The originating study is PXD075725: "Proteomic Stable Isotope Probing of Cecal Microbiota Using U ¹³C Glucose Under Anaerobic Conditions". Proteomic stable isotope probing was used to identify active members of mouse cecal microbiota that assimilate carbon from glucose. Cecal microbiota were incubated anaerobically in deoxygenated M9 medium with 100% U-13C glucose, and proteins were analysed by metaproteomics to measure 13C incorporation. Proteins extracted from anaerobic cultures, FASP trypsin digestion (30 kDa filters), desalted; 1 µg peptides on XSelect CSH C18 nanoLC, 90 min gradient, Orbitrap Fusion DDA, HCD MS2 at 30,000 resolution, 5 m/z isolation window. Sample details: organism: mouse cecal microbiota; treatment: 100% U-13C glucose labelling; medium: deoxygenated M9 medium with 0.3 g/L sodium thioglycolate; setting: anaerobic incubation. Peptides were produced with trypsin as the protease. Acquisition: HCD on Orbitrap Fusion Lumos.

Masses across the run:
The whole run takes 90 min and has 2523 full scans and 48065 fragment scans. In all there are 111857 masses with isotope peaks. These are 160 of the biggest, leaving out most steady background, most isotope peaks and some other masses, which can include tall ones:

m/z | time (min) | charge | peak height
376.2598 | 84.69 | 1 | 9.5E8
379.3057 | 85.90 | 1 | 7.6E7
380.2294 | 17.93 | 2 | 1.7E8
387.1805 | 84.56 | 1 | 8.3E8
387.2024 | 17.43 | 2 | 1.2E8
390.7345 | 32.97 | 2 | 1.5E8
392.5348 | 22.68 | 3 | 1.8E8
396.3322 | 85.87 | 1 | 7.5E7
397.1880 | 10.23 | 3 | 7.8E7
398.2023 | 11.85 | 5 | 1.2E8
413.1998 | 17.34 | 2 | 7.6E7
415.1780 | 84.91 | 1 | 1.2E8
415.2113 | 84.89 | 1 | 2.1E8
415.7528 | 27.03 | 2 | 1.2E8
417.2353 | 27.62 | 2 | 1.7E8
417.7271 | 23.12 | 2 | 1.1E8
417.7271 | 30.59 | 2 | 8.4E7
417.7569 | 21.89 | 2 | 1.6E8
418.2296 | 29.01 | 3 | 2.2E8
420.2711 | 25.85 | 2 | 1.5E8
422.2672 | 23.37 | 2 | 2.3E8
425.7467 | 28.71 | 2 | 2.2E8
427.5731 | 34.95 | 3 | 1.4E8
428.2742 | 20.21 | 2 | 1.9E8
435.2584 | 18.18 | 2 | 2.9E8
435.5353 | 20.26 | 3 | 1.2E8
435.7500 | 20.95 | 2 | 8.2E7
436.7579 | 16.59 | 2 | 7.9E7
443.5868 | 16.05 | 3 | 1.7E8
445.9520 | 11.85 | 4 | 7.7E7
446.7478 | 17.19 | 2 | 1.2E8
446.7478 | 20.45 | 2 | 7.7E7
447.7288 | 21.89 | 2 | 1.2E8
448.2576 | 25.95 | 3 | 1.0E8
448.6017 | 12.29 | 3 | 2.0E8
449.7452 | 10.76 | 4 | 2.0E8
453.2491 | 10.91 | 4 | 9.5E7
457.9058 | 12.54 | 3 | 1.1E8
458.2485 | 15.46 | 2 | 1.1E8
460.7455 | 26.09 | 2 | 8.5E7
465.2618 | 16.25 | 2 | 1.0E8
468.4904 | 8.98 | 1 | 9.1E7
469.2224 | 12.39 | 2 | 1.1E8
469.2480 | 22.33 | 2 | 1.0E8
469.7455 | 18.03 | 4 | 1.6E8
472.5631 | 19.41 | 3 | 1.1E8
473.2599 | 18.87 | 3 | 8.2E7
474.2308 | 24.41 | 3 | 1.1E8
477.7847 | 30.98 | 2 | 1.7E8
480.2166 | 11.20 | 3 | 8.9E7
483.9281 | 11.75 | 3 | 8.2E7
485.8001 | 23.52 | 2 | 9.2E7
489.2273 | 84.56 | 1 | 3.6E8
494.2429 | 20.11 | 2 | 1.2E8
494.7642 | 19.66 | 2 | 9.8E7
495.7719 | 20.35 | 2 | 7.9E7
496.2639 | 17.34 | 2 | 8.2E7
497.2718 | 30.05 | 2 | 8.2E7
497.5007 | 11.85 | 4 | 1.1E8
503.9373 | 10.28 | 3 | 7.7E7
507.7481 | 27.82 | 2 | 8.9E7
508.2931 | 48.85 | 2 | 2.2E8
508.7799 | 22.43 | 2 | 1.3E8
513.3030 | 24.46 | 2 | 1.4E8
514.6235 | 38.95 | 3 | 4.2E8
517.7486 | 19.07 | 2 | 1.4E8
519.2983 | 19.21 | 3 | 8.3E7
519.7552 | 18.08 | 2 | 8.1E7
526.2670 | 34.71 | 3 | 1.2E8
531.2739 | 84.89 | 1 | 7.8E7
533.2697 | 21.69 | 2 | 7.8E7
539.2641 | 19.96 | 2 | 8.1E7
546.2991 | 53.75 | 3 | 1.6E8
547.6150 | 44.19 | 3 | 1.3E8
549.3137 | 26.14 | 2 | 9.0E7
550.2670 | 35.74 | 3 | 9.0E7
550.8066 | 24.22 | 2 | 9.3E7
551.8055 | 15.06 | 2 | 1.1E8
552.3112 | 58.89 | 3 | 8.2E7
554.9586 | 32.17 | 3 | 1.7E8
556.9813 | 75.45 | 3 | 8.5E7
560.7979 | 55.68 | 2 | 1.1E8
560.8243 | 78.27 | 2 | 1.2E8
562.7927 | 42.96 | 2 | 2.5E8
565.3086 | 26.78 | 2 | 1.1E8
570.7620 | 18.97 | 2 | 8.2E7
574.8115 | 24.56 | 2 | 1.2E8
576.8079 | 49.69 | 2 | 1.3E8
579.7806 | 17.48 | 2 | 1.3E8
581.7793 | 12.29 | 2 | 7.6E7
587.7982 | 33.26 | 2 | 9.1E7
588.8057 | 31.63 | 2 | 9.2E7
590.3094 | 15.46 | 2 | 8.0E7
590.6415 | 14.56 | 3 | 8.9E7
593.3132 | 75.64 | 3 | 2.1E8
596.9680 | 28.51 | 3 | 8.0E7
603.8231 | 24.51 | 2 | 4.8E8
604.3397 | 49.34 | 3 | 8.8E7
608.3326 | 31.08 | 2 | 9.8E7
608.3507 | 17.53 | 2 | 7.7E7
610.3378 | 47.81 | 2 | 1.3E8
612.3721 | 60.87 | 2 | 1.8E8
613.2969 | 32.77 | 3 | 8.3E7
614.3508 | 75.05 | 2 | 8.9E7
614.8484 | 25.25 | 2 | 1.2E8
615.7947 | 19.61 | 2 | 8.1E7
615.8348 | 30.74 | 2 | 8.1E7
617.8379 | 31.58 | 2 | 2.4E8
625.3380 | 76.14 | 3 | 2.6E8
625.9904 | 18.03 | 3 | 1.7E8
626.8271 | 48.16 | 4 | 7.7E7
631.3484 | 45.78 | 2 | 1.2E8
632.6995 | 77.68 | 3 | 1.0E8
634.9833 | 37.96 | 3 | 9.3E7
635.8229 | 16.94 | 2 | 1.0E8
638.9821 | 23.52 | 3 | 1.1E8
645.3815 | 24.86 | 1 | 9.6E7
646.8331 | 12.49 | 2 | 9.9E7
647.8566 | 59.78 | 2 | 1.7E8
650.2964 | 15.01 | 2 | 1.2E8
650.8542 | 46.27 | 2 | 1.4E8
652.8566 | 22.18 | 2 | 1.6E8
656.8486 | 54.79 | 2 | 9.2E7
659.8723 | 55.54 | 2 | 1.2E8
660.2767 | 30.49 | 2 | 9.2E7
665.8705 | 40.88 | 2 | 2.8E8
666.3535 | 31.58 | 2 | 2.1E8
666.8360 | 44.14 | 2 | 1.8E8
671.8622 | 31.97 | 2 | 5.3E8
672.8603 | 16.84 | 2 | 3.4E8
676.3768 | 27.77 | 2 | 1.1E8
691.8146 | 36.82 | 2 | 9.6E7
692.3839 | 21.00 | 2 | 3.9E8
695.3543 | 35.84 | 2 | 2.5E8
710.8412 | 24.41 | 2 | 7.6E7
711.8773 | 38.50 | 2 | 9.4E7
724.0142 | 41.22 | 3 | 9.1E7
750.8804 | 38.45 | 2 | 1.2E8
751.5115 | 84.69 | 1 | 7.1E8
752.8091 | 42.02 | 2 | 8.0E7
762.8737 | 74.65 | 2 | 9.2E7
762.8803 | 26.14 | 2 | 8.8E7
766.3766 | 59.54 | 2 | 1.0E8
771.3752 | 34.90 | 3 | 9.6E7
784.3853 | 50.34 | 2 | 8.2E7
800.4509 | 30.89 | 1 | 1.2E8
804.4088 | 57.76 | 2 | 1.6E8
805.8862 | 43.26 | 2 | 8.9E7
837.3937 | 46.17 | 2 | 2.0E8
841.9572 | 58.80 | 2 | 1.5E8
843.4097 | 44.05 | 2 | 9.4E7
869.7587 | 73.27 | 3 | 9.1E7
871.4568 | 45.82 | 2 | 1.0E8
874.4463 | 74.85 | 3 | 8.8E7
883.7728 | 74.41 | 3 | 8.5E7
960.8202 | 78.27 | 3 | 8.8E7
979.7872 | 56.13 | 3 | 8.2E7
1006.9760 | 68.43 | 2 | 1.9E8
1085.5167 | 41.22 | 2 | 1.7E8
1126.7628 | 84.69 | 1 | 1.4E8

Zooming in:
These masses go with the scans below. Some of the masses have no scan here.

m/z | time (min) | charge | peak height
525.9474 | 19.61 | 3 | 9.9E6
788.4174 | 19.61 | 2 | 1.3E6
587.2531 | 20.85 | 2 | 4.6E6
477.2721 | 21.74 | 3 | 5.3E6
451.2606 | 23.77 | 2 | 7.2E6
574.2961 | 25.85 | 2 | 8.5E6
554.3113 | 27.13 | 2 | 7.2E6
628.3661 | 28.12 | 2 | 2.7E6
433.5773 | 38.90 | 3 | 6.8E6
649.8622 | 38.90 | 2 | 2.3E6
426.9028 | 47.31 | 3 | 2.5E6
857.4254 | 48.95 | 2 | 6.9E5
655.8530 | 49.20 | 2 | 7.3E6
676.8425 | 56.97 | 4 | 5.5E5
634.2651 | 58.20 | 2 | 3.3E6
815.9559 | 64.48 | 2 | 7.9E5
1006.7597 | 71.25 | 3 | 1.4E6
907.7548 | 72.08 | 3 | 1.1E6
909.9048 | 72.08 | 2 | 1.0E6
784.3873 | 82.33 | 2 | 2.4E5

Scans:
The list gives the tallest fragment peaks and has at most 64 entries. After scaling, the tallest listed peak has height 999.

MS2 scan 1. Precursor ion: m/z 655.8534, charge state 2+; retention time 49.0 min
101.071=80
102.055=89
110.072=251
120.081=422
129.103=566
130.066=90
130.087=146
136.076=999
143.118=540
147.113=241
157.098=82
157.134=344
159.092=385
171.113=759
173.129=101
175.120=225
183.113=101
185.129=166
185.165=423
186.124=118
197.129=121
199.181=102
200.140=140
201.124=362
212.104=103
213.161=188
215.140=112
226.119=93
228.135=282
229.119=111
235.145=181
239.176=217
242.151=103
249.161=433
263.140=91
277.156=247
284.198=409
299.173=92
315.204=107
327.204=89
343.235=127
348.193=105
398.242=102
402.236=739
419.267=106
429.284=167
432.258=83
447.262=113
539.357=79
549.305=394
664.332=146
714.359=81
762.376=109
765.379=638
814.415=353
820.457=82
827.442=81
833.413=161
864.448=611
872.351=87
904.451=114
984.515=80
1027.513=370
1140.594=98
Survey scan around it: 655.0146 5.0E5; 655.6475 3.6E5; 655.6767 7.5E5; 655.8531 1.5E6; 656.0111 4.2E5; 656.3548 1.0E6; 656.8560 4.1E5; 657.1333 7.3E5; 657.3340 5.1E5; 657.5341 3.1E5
Putative peptide: VALYVTDFPSAK (99%)
Fragment ions: 120.08 [Imm-F], 129.10 [y1-18], 130.09 [y1-17], 136.08 [Imm-Y], 143.12 [a2], 147.11 [y1], 157.13 [int AL-28], 171.11 [b2], 185.13 [int AL], 200.14 [y2-18], 201.12 [y2-17], 235.15 [int YV-28], 249.16 [int LY-28], 263.14 [int YV], 277.16 [int LY], 284.20 [b3], 348.19 [int ALY], 402.24 [y4], 419.27 [a4], 447.26 [b4], 549.31 [y5], 664.33 [y6], 765.38 [y7], 864.45 [y8], 1027.51 [y9], 1140.59 [y10]

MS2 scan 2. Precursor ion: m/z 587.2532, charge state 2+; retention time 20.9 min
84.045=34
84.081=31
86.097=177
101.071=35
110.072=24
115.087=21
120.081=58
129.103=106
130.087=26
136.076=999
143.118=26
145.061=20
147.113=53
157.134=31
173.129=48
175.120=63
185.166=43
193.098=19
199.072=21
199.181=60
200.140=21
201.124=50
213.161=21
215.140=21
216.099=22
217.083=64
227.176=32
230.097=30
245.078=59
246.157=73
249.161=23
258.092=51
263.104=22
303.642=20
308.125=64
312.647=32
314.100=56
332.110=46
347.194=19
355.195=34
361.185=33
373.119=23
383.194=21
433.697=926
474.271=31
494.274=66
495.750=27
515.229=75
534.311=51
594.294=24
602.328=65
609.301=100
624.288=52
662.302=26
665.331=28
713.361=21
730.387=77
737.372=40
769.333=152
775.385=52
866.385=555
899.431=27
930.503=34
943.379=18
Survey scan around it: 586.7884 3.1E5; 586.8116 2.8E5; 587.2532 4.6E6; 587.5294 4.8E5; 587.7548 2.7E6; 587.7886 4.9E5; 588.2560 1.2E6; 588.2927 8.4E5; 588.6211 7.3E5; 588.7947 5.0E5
Putative peptide: SGYPC[Carbamidomethyl]DTFAR (99%)
Fragment ions: 120.08 [Imm-F], 136.08 [Imm-Y], 145.06 [b2], 175.12 [y1], 199.07 [int DT-18], 217.08 [int DT], 230.10 [int PC[Carbamidomethyl]-28], 246.16 [y2], 258.09 [int PC[Carbamidomethyl]], 308.13 [b3], 373.12 [int PC[Carbamidomethyl]D], 433.70 [y7^2+], 494.27 [y4], 515.23 [y8^2+], 609.30 [y5], 769.33 [y6], 866.39 [y7]

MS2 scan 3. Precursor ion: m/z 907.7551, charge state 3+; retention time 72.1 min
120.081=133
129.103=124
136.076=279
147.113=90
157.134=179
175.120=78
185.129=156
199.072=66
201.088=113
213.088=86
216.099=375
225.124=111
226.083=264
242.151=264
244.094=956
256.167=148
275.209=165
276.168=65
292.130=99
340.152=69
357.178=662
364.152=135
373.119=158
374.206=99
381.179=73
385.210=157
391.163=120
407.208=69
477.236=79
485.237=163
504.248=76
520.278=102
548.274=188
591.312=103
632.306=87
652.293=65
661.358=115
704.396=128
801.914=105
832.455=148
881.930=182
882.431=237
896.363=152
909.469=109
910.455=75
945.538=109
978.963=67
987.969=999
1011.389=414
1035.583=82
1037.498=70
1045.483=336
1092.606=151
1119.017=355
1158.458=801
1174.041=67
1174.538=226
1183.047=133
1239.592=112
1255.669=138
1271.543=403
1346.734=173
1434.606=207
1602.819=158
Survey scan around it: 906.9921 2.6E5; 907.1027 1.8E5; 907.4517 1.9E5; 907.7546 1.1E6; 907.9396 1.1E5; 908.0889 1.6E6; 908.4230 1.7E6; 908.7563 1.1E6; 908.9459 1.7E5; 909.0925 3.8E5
Putative peptide: NELQFDPDC[Carbamidomethyl]PSYYFLQLNSDKK (99%)
Fragment ions: 120.08 [Imm-F], 129.10 [y1-18], 136.08 [Imm-Y], 147.11 [y1], 213.09 [int DP], 216.10 [a2], 226.08 [b2-18], 242.15 [int LQ], 244.09 [b2], 275.21 [y2], 340.15 [b3-17], 357.18 [b3], 373.12 [int PDC[Carbamidomethyl]], 391.16 [int QFD], 485.24 [b4], 504.25 [int LQFD], 591.31 [y5], 632.31 [b5], 704.40 [y6], 801.91 [y13^2+], 832.46 [y7], 881.93 [y14^2+], 882.43 [y14^2+ M+1], 945.54 [y8], 978.96 [y16-18^2+], 987.97 [y16^2+], 1045.48 [y17^2+], 1092.61 [y9], 1119.02 [y18^2+], 1174.04 [y19-18^2+], 1174.54 [y19-17^2+], 1183.05 [y19^2+], 1239.59 [y20^2+], 1255.67 [y10], 1602.82 [y13]

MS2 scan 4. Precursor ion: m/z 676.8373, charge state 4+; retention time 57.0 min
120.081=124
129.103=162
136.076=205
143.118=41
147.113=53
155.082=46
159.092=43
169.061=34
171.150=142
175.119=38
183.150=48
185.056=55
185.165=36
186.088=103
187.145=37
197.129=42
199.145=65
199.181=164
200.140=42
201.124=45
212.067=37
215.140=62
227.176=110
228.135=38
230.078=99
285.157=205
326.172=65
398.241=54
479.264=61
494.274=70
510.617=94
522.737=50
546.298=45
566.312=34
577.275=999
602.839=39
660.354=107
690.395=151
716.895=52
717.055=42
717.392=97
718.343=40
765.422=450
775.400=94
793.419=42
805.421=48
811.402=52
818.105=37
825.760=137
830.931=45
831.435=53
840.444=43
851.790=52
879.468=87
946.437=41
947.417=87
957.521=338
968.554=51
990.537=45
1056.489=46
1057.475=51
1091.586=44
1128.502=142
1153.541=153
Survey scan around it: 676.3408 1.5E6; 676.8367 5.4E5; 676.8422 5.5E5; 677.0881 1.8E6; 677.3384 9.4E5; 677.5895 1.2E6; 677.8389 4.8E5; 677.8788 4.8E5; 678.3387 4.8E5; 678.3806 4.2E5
Putative peptide: DNPAEKEYPMPLDITGKDPVYVGR (99%)
Fragment ions: 136.08 [Imm-Y], 175.12 [y1], 212.07 [b2-18], 230.08 [b2], 326.17 [int PLD], 494.27 [y4], 510.62 [y14^3+], 522.74 [b9^2+], 546.30 [y10^2+], 602.84 [y11^2+], 660.35 [y12^2+], 690.40 [y6], 716.90 [y13^2+], 718.34 [int PAEKEY], 765.42 [y14^2+], 805.42 [y7], 825.76 [y22^3+], 879.47 [y16^2+], 947.42 [b8], 990.54 [y9], 1091.59 [y10]

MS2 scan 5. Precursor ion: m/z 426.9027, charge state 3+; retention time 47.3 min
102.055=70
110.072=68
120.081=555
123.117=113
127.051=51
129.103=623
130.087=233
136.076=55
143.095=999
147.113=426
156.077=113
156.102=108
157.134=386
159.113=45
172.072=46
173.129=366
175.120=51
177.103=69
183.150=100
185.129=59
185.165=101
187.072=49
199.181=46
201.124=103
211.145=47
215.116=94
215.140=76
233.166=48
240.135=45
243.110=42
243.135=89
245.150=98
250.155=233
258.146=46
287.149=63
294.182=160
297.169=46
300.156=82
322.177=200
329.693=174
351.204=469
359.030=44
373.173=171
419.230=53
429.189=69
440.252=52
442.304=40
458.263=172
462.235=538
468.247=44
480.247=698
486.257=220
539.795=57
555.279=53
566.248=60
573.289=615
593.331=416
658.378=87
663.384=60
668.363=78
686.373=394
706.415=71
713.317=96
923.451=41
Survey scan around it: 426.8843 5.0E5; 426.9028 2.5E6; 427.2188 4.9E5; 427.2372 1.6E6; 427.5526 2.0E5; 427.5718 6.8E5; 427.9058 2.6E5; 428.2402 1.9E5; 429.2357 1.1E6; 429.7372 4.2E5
Putative peptide: SLKEDILEGFK (75%) or SIKEDILEGFK (25%)
Leucine and isoleucine cannot be told apart here.
Fragment ions under the best match: 102.06 [Imm-E], 120.08 [Imm-F], 129.10 [y1-18], 130.09 [y1-17], 147.11 [y1], 173.13 [a2], 187.07 [int EG], 201.12 [b2], 215.14 [int LE-28], 240.14 [int KE-18], 243.14 [int LE], 258.15 [int KE], 287.15 [b5^2+], 294.18 [y2], 297.17 [y5^2+], 300.16 [int LEG], 351.20 [y3], 373.17 [int KED], 440.25 [b4-18], 458.26 [b4], 462.24 [y4-18], 480.25 [y4], 486.26 [int LKED], 539.80 [y9^2+], 555.28 [b5-18], 573.29 [b5], 593.33 [y5], 658.38 [a6], 668.36 [b6-18], 686.37 [b6], 706.42 [y6]

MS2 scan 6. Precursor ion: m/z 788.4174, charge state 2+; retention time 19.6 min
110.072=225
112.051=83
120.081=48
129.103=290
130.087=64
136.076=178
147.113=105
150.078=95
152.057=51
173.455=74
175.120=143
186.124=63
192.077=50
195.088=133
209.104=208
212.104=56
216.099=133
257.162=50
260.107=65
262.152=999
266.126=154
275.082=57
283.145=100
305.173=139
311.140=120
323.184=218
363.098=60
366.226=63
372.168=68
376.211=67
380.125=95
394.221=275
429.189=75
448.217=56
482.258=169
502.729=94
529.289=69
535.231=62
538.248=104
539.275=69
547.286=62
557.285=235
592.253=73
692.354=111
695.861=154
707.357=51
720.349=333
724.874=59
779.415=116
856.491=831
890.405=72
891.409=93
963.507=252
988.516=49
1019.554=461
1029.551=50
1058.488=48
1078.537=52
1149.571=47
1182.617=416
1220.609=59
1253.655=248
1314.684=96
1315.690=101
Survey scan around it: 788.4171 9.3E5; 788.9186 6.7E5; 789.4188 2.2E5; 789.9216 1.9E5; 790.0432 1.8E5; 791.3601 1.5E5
Putative peptide: KGHAYYPIVVADSR (99%)
Fragment ions: 110.07 [Imm-H], 136.08 [Imm-Y], 175.12 [y1], 186.12 [b2], 195.09 [int GH], 209.10 [int HA], 262.15 [y2], 266.13 [int GHA], 305.17 [b3-18], 323.18 [b3], 366.23 [a4], 372.17 [int HAY], 376.21 [b4-18], 394.22 [b4], 429.19 [int GHAY], 448.22 [y4], 529.29 [a5], 535.23 [int HAYY], 539.28 [b5-18], 547.29 [y5], 557.29 [b5], 692.35 [b13-18^2+], 695.86 [y12^2+], 720.35 [b6], 779.42 [p-18^2+], 856.49 [y8], 1019.55 [y9], 1029.55 [b9], 1182.62 [y10], 1253.66 [y11], 1314.68 [b12], 1315.69 [b12 M+1]

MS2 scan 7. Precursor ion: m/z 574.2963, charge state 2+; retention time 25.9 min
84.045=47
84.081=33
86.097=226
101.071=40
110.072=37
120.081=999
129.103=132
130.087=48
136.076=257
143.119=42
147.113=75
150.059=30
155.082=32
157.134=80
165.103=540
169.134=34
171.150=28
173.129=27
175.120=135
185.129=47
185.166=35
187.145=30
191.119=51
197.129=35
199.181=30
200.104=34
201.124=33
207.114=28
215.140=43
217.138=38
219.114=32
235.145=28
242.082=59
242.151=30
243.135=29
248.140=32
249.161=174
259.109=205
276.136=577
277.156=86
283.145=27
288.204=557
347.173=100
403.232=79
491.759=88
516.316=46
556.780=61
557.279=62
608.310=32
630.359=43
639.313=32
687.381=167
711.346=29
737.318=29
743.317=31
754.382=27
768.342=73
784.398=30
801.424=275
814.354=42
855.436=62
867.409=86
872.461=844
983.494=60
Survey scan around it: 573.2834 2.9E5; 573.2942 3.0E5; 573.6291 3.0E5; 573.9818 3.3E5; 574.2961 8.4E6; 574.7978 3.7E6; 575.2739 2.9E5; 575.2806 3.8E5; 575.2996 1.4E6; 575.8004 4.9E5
Putative peptide: FQANGNLDIR (99%)
Fragment ions: 84.05 [Imm-Q-17], 86.10 [Imm-L/I], 101.07 [Imm-Q], 120.08 [Imm-F], 175.12 [y1], 200.10 [int QA], 248.14 [a2], 259.11 [b2-17], 276.14 [b2], 288.20 [y2], 347.17 [b3], 403.23 [y3], 491.76 [y9-18^2+], 516.32 [y4], 630.36 [y5], 687.38 [y6], 784.40 [y7-17], 801.42 [y7], 855.44 [y8-17], 872.46 [y8], 983.49 [y9-17]

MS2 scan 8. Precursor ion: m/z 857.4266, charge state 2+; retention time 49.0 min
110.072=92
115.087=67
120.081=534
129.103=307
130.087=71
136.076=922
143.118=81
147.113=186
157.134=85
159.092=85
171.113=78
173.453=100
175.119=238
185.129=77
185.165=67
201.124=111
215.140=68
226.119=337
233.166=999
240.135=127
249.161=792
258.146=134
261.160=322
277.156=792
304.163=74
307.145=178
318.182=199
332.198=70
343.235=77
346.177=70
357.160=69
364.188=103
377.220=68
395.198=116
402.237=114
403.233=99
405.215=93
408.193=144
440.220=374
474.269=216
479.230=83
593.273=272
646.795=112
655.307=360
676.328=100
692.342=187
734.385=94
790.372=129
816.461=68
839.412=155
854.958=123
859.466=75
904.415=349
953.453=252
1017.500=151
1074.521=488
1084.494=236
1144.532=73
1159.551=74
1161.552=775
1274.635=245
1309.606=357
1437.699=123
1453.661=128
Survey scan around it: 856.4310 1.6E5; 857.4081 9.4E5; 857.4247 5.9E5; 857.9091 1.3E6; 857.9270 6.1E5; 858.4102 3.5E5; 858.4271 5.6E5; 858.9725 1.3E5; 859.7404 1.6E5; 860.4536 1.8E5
Putative peptide: YLYLSGLNNSDAVER (99%)
Fragment ions: 136.08 [Imm-Y], 143.12 [int GL-28], 171.11 [int GL], 175.12 [y1], 201.12 [int LS], 240.14 [int LSG-18], 249.16 [a2], 258.15 [int LSG], 277.16 [b2], 304.16 [y2], 346.18 [int YLS-18], 364.19 [int YLS], 403.23 [y3], 440.22 [b3], 474.27 [y4], 676.33 [y6], 790.37 [y7], 904.42 [y8], 1017.50 [y9], 1074.52 [y10], 1144.53 [y11-17], 1161.55 [y11], 1274.64 [y12], 1437.70 [y13]

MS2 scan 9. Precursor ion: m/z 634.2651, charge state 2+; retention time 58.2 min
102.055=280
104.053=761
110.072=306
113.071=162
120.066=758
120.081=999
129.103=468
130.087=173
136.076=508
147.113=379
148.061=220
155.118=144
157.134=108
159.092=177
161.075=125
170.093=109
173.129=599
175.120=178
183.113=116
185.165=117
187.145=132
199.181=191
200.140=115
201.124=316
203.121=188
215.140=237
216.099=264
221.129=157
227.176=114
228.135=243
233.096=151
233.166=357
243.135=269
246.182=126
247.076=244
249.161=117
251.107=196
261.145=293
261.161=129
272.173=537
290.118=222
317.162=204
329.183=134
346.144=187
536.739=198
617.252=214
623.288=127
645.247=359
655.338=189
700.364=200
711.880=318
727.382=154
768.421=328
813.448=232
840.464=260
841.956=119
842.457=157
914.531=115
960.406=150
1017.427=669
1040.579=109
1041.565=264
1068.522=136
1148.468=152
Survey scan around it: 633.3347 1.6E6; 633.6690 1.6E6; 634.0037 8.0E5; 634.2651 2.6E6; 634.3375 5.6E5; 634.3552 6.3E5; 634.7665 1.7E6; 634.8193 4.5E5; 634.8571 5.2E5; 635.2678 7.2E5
Putative peptide: MDFNHPFAGMT (99%)
Fragment ions: 102.06 [y1-18], 104.05 [Imm-M], 110.07 [Imm-H], 120.07 [y1], 120.08 [Imm-F], 233.10 [y2-18], 247.08 [b2], 251.11 [y2], 290.12 [y3-18], 617.25 [a5], 623.29 [y6], 645.25 [b5], 960.41 [b8], 1017.43 [b9], 1148.47 [b10]

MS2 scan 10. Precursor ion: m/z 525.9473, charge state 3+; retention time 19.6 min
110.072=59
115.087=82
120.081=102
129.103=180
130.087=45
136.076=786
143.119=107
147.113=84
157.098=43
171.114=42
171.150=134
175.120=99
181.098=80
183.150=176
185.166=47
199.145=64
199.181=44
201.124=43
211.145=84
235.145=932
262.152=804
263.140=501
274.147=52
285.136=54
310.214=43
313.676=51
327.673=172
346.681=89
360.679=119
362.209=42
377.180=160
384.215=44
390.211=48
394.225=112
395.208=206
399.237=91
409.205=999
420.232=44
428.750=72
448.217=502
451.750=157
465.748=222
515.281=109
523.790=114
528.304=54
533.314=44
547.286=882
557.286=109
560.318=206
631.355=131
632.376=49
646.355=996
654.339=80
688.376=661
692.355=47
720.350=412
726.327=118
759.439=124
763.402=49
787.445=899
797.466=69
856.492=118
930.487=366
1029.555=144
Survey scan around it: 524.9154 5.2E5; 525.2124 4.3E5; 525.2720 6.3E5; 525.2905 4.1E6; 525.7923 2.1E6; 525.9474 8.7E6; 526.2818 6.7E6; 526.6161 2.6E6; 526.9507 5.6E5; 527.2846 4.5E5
The same neutral mass as scan 6, in a different charge state and at about the same time. The peaks in common include that scan's b5, b6, b9, y1, y2, y4, y5 and y8.
Putative peptide: KGHAYYPIVVADSR (99%)
Fragment ions: 110.07 [Imm-H], 136.08 [Imm-Y], 143.12 [int VA-28], 171.11 [int VA], 171.15 [int VV-28], 175.12 [y1], 183.15 [int PI-28], 199.15 [int VV], 211.15 [int PI], 262.15 [y2], 274.15 [y5^2+], 310.21 [int PIV], 360.68 [b6^2+], 377.18 [y3], 394.23 [b4], 409.21 [b7^2+], 428.75 [y8^2+], 448.22 [y4], 465.75 [b8^2+], 515.28 [b9^2+], 547.29 [y5], 557.29 [b5], 646.36 [y6], 692.36 [b13-18^2+], 720.35 [b6], 759.44 [y7], 856.49 [y8], 930.49 [b8], 1029.56 [b9]
Probable co-eluting peptide: YVVGAGINTR, 2+, precursor 525.29. Ions: 263.14 [b2], 362.21 [b3], 390.21 [y3], 560.32 [y5], 631.36 [y6], 688.38 [y7], 787.45 [y8]

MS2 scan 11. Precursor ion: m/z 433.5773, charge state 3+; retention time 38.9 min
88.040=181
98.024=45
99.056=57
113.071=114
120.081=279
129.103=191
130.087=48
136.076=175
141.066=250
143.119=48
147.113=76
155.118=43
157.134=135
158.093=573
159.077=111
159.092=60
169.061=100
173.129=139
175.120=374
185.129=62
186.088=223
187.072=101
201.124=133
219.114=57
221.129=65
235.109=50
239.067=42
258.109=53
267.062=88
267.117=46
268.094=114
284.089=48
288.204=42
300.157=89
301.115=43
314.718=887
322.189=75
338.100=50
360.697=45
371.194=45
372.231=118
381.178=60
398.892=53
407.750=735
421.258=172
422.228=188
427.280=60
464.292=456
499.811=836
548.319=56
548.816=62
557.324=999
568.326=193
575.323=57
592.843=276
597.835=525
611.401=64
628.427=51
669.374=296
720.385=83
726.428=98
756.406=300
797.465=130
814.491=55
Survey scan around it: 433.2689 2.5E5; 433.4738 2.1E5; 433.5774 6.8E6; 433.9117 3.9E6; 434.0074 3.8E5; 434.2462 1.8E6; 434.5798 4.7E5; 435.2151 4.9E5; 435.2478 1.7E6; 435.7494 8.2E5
Putative peptide: NADALADALIRR (99%)
Fragment ions: 88.04 [Imm-D], 157.13 [int AL-28], 158.09 [a2], 159.08 [int AD-28], 169.06 [b2-17], 175.12 [y1], 185.13 [int AL], 186.09 [b2], 187.07 [int AD], 258.11 [int ADA], 284.09 [b3-17], 300.16 [int DAL], 301.12 [b3], 314.72 [y5^2+], 371.19 [int ADAL], 372.23 [y6^2+], 407.75 [y7^2+], 427.28 [y3-17], 464.29 [y8^2+], 499.81 [y9^2+], 548.32 [y10-18^2+], 548.82 [y10-17^2+], 557.32 [y10^2+], 592.84 [y11^2+], 611.40 [y5-17], 628.43 [y5], 726.43 [y6-17], 797.47 [y7-17], 814.49 [y7]

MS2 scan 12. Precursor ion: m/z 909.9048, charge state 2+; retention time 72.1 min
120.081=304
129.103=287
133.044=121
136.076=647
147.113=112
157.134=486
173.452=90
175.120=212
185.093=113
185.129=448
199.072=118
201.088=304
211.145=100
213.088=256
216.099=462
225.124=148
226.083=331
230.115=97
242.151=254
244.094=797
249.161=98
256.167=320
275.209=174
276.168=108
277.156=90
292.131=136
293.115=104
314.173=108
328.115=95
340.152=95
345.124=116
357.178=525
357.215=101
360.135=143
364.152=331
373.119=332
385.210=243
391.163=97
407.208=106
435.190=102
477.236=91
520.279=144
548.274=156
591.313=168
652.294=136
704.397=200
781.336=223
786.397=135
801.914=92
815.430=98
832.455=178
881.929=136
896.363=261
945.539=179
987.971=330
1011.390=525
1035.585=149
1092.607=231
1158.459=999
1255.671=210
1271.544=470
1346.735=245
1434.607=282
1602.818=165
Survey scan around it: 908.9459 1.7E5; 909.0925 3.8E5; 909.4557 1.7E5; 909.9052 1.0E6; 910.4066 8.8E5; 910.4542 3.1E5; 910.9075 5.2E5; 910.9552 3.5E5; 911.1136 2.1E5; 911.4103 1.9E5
Putative peptide: ALAEYLFDDENMMTR (99%)
Fragment ions: 120.08 [Imm-F], 136.08 [Imm-Y], 157.13 [a2], 175.12 [y1], 185.13 [b2], 256.17 [b3], 276.17 [y2], 314.17 [int LAE], 357.22 [a4], 364.15 [int AEY], 385.21 [b4], 407.21 [y3], 477.24 [int LAEY], 520.28 [a5], 548.27 [b5], 652.29 [y5], 781.34 [y6], 896.36 [y7], 1011.39 [y8], 1158.46 [y9], 1271.54 [y10], 1434.61 [y11]

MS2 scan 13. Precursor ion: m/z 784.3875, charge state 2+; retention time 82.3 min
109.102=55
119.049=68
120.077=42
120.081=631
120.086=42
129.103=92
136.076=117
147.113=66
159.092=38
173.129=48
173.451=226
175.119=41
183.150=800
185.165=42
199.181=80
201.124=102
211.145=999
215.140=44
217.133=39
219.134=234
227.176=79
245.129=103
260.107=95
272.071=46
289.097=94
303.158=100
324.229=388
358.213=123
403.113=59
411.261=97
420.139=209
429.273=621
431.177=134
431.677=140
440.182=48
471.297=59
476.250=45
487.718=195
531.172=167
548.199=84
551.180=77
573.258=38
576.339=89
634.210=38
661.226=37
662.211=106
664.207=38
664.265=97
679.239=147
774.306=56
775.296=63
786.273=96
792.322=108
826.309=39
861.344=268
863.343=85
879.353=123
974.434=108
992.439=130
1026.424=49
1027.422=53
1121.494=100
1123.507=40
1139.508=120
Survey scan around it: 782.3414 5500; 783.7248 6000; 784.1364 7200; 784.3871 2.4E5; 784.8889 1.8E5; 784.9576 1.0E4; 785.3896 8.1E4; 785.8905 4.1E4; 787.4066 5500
Putative peptide: QC[Carbamidomethyl]MQMISLFPLLS (99%)
Fragment ions: 120.08 [Imm-F], 183.15 [int PL-28], 199.18 [int LL-28], 201.12 [y2-18], 211.15 [int PL], 217.13 [int FP-28], 219.13 [y2], 227.18 [int LL], 245.13 [int FP], 260.11 [int MQ], 272.07 [b2-17], 289.10 [b2], 324.23 [int PLL], 358.21 [int LFP], 403.11 [b3-17], 411.26 [y4-18], 420.14 [b3], 429.27 [y4], 471.30 [int LFPL], 531.17 [b4-17], 548.20 [b4], 551.18 [int C[Carbamidomethyl]MQM], 576.34 [y5], 661.23 [b5-18], 662.21 [b5-17], 679.24 [b5], 774.31 [b6-18], 775.30 [b6-17], 792.32 [b6], 861.34 [b7-18], 879.35 [b7], 974.43 [b8-18], 992.44 [b8], 1121.49 [b9-18], 1139.51 [b9]

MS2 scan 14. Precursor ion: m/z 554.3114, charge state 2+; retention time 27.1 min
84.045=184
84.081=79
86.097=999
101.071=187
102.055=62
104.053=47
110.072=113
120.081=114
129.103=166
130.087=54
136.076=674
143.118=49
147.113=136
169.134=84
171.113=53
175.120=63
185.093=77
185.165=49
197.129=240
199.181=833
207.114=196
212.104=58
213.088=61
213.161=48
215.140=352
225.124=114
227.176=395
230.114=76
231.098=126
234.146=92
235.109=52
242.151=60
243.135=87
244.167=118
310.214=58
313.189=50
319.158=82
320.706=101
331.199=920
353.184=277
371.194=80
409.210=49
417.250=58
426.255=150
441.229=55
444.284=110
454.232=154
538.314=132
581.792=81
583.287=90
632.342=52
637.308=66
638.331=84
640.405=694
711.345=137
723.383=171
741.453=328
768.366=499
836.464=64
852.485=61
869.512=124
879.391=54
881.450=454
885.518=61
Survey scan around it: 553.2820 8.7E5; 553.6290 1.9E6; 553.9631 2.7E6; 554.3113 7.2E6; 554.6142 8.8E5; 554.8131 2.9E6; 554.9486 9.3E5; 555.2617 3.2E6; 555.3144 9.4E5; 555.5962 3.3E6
Putative peptide: LIIGGASAYSR (98%)
Fragment ions: 86.10 [Imm-L/I], 136.08 [Imm-Y], 175.12 [y1], 199.18 [a2], 212.10 [int ASA-18], 227.18 [b2], 230.11 [int ASA], 441.23 [y9^2+], 583.29 [y5], 711.35 [y7], 768.37 [y8], 881.45 [y9]

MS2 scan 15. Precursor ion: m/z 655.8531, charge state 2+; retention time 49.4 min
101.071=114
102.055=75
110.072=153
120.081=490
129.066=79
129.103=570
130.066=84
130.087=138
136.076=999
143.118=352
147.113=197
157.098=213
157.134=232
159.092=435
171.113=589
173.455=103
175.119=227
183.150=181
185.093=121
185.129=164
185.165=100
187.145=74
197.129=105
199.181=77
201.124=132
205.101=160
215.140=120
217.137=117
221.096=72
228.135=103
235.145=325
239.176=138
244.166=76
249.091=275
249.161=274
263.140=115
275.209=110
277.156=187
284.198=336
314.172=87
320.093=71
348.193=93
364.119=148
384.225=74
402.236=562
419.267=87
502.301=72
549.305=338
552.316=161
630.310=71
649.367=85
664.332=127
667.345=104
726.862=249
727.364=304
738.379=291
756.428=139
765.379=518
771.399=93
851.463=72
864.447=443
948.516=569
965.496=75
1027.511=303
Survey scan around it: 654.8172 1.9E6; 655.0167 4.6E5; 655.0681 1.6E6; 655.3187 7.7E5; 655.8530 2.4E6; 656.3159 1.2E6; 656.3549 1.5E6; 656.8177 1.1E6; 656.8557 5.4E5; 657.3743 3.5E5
Same precursor as scan 1 and at about the same time. Shared peaks include scan 1's b3, y1, y4, y5, y6, y7, y8 and y9.
Putative peptide: VALYVTDFPSAK (99%)
Fragment ions: 120.08 [Imm-F], 129.10 [y1-18], 130.09 [y1-17], 136.08 [Imm-Y], 143.12 [a2], 147.11 [y1], 157.10 [int PS-28], 157.13 [int AL-28], 171.11 [b2], 185.09 [int PS], 185.13 [int AL], 201.12 [y2-17], 235.15 [int YV-28], 249.16 [int LY-28], 263.14 [int YV], 277.16 [int LY], 284.20 [b3], 348.19 [int ALY], 384.23 [y4-18], 402.24 [y4], 549.31 [y5], 664.33 [y6], 765.38 [y7], 864.45 [y8], 1027.51 [y9]
Probable co-eluting peptide: M[Oxidation]TDPIADYLTR, 2+, precursor 656.32. Ions: 175.12 [y1], 249.09 [b2], 364.12 [b3], 552.32 [y4], 667.35 [y5], 738.38 [y6], 851.46 [y7], 948.52 [y8]

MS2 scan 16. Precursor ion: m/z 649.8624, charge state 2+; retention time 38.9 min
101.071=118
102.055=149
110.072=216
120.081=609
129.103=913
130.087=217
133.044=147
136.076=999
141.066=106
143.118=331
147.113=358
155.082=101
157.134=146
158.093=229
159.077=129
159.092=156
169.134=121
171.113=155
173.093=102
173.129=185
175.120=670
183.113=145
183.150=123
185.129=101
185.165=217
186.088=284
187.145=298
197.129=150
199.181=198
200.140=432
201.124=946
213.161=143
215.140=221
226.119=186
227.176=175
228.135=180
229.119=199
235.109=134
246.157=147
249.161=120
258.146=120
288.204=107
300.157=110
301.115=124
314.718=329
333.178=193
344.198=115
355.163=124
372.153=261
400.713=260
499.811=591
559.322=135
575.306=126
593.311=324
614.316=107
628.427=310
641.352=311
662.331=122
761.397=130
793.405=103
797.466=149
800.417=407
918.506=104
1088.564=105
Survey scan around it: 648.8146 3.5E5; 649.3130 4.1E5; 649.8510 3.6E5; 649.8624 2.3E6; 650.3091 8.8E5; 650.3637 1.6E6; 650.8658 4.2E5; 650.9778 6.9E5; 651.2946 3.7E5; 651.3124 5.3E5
The same neutral mass as scan 11, in a different charge state and at about the same time. Recurring here: that scan's b2, b3, y1, y5 and y9^2+.
Putative peptide: NADALADALIRR (90%)
Fragment ions: 158.09 [a2], 175.12 [y1], 186.09 [b2], 301.12 [b3], 372.15 [b4], 499.81 [y9^2+], 628.43 [y5], 641.35 [p-17^2+], 797.47 [y7-17]

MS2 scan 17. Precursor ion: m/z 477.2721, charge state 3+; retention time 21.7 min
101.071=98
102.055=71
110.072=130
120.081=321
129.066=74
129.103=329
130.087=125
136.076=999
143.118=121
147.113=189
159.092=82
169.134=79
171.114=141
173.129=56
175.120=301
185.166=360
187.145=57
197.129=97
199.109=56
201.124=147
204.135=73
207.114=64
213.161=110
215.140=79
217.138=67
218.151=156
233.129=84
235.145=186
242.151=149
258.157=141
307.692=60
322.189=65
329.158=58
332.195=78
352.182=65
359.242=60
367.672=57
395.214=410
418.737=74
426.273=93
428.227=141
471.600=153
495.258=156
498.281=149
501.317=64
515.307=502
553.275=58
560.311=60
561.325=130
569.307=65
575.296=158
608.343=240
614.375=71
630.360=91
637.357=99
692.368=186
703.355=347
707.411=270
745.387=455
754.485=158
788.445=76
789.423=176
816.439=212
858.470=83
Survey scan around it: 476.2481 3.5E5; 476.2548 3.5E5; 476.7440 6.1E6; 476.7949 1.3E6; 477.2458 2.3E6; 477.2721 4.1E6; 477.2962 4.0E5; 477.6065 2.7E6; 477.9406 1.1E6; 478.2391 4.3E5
Putative peptide: RGDVFQIVPSRR (99%)
Fragment ions: 101.07 [Imm-Q], 120.08 [Imm-F], 175.12 [y1], 258.16 [y4^2+], 307.69 [y5^2+], 329.16 [b3], 352.18 [b6^2+], 428.23 [b4], 471.60 [p-17^3+], 498.28 [y4-17], 515.31 [y4], 575.30 [b5], 614.38 [y5], 637.36 [y11^2+], 703.36 [b6], 788.45 [a7], 816.44 [b7]

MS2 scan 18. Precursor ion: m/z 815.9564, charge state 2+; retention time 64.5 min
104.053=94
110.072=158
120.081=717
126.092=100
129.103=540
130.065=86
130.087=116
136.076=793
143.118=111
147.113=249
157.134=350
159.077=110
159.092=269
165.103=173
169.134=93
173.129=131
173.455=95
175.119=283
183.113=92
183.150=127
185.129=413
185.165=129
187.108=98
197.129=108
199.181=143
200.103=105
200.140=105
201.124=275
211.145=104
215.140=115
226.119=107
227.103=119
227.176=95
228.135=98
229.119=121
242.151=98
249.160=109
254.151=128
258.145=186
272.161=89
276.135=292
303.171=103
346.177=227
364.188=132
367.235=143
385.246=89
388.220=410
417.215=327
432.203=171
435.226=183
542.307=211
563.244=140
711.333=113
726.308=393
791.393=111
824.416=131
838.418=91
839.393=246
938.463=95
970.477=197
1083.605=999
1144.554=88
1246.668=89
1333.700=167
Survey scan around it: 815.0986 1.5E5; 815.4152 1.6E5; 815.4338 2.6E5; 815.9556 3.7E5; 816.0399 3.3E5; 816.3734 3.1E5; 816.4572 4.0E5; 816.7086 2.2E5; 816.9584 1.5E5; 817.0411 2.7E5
Putative peptide: IAISYPEVEQQILK (90%)
Fragment ions: 129.10 [y1-18], 130.09 [y1-17], 136.08 [Imm-Y], 147.11 [y1], 157.13 [a2], 185.13 [b2], 254.15 [int AIS-18], 272.16 [int AIS], 346.18 [int ISY-18], 364.19 [int ISY], 367.24 [b4-18], 385.25 [b4], 435.23 [int AISY], 542.31 [y9^2+], 711.33 [int PEVEQQ], 1083.61 [y9], 1246.67 [y10], 1333.70 [y11]

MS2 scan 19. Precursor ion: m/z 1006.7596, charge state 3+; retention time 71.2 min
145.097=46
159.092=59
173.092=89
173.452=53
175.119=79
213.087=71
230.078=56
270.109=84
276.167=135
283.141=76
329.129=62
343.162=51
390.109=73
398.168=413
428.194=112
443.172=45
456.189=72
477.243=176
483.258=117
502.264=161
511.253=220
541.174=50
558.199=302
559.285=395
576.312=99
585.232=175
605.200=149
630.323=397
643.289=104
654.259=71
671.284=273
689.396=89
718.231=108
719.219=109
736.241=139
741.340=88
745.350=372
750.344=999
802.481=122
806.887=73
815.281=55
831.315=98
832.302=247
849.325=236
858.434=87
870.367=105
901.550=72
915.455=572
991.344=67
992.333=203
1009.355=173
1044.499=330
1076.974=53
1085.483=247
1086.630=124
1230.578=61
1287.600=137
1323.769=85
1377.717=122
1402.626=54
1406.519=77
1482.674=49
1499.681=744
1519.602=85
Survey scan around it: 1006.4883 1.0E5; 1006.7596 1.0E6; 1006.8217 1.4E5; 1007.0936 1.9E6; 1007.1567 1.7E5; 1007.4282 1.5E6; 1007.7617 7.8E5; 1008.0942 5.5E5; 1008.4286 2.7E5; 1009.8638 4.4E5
Putative peptide: NDC[Carbamidomethyl]NTMIC[Carbamidomethyl]PANDIPDGWEGLDAGPETR (99%)
Fragment ions: 159.09 [Imm-W], 175.12 [y1], 213.09 [int PD], 230.08 [b2], 270.11 [int PDG], 276.17 [y2], 283.14 [int PAN], 329.13 [int C[Carbamidomethyl]PA], 343.16 [int NDI], 390.11 [b3], 398.17 [int PAND], 443.17 [int C[Carbamidomethyl]PAN], 456.19 [int PDGW], 502.26 [y4], 511.25 [int PANDI], 559.29 [y5], 585.23 [int PDGWE], 605.20 [b5], 630.32 [y6], 718.23 [b6-18], 719.22 [b6-17], 736.24 [b6], 741.34 [y14-18^2+], 745.35 [y7], 750.34 [y14^2+], 806.89 [y15^2+], 831.32 [b7-18], 832.30 [b7-17], 849.33 [b7], 858.43 [y8], 915.46 [y9], 991.34 [b8-18], 992.33 [b8-17], 1009.36 [b8], 1044.50 [y10], 1076.97 [y20-17^2+], 1085.48 [y20^2+], 1230.58 [y11], 1287.60 [y12], 1402.63 [y13], 1406.52 [b12], 1499.68 [y14], 1519.60 [b13]

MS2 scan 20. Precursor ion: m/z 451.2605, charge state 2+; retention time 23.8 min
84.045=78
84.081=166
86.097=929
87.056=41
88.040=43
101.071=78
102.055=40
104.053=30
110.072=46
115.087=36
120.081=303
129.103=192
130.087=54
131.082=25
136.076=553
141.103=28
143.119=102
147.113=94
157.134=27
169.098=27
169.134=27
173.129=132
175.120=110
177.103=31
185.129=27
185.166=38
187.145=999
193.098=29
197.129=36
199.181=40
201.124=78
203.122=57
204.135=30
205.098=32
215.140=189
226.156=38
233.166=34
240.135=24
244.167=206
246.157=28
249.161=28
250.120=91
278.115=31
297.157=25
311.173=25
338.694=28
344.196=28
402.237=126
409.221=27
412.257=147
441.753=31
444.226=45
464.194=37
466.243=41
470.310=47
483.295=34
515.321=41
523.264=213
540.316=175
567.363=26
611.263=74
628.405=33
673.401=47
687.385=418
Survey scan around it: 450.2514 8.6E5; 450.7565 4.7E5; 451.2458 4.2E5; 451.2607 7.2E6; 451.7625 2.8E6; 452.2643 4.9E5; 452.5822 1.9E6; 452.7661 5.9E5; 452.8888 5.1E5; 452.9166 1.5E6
Putative peptide: TLFGAPAPK (99%)
Fragment ions: 84.08 [Imm-K-17], 86.10 [Imm-L/I], 120.08 [Imm-F], 129.10 [y1-18], 130.09 [y1-17], 141.10 [int AP-28], 147.11 [y1], 169.10 [int AP], 177.10 [int FG-28], 187.15 [a2], 197.13 [b2-18], 205.10 [int FG], 215.14 [b2], 226.16 [y2-18], 240.14 [int APA], 244.17 [y2], 297.16 [int GAPA], 344.20 [y7^2+], 412.26 [y4], 483.30 [y5], 540.32 [y6], 687.39 [y7]

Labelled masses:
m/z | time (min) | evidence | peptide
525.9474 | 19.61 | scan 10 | KGHAYYPIVVADSR
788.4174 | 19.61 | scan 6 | KGHAYYPIVVADSR
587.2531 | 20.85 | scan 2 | SGYPC[Carbamidomethyl]DTFAR
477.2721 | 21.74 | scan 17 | RGDVFQIVPSRR
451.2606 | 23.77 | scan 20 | TLFGAPAPK
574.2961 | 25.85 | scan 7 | FQANGNLDIR
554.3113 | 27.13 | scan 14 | LIIGGASAYSR
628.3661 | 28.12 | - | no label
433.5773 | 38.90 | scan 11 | NADALADALIRR
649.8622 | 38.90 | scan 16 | NADALADALIRR
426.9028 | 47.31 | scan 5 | SLKEDILEGFK (I or L uncertain)
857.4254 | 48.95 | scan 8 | YLYLSGLNNSDAVER
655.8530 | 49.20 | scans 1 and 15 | VALYVTDFPSAK
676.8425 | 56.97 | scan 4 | DNPAEKEYPMPLDITGKDPVYVGR
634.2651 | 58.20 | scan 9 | MDFNHPFAGMT
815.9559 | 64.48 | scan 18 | IAISYPEVEQQILK
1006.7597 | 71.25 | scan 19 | NDC[Carbamidomethyl]NTMIC[Carbamidomethyl]PANDIPDGWEGLDAGPETR
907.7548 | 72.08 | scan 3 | NELQFDPDC[Carbamidomethyl]PSYYFLQLNSDKK
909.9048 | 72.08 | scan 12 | ALAEYLFDDENMMTR
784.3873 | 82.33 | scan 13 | QC[Carbamidomethyl]MQMISLFPLLS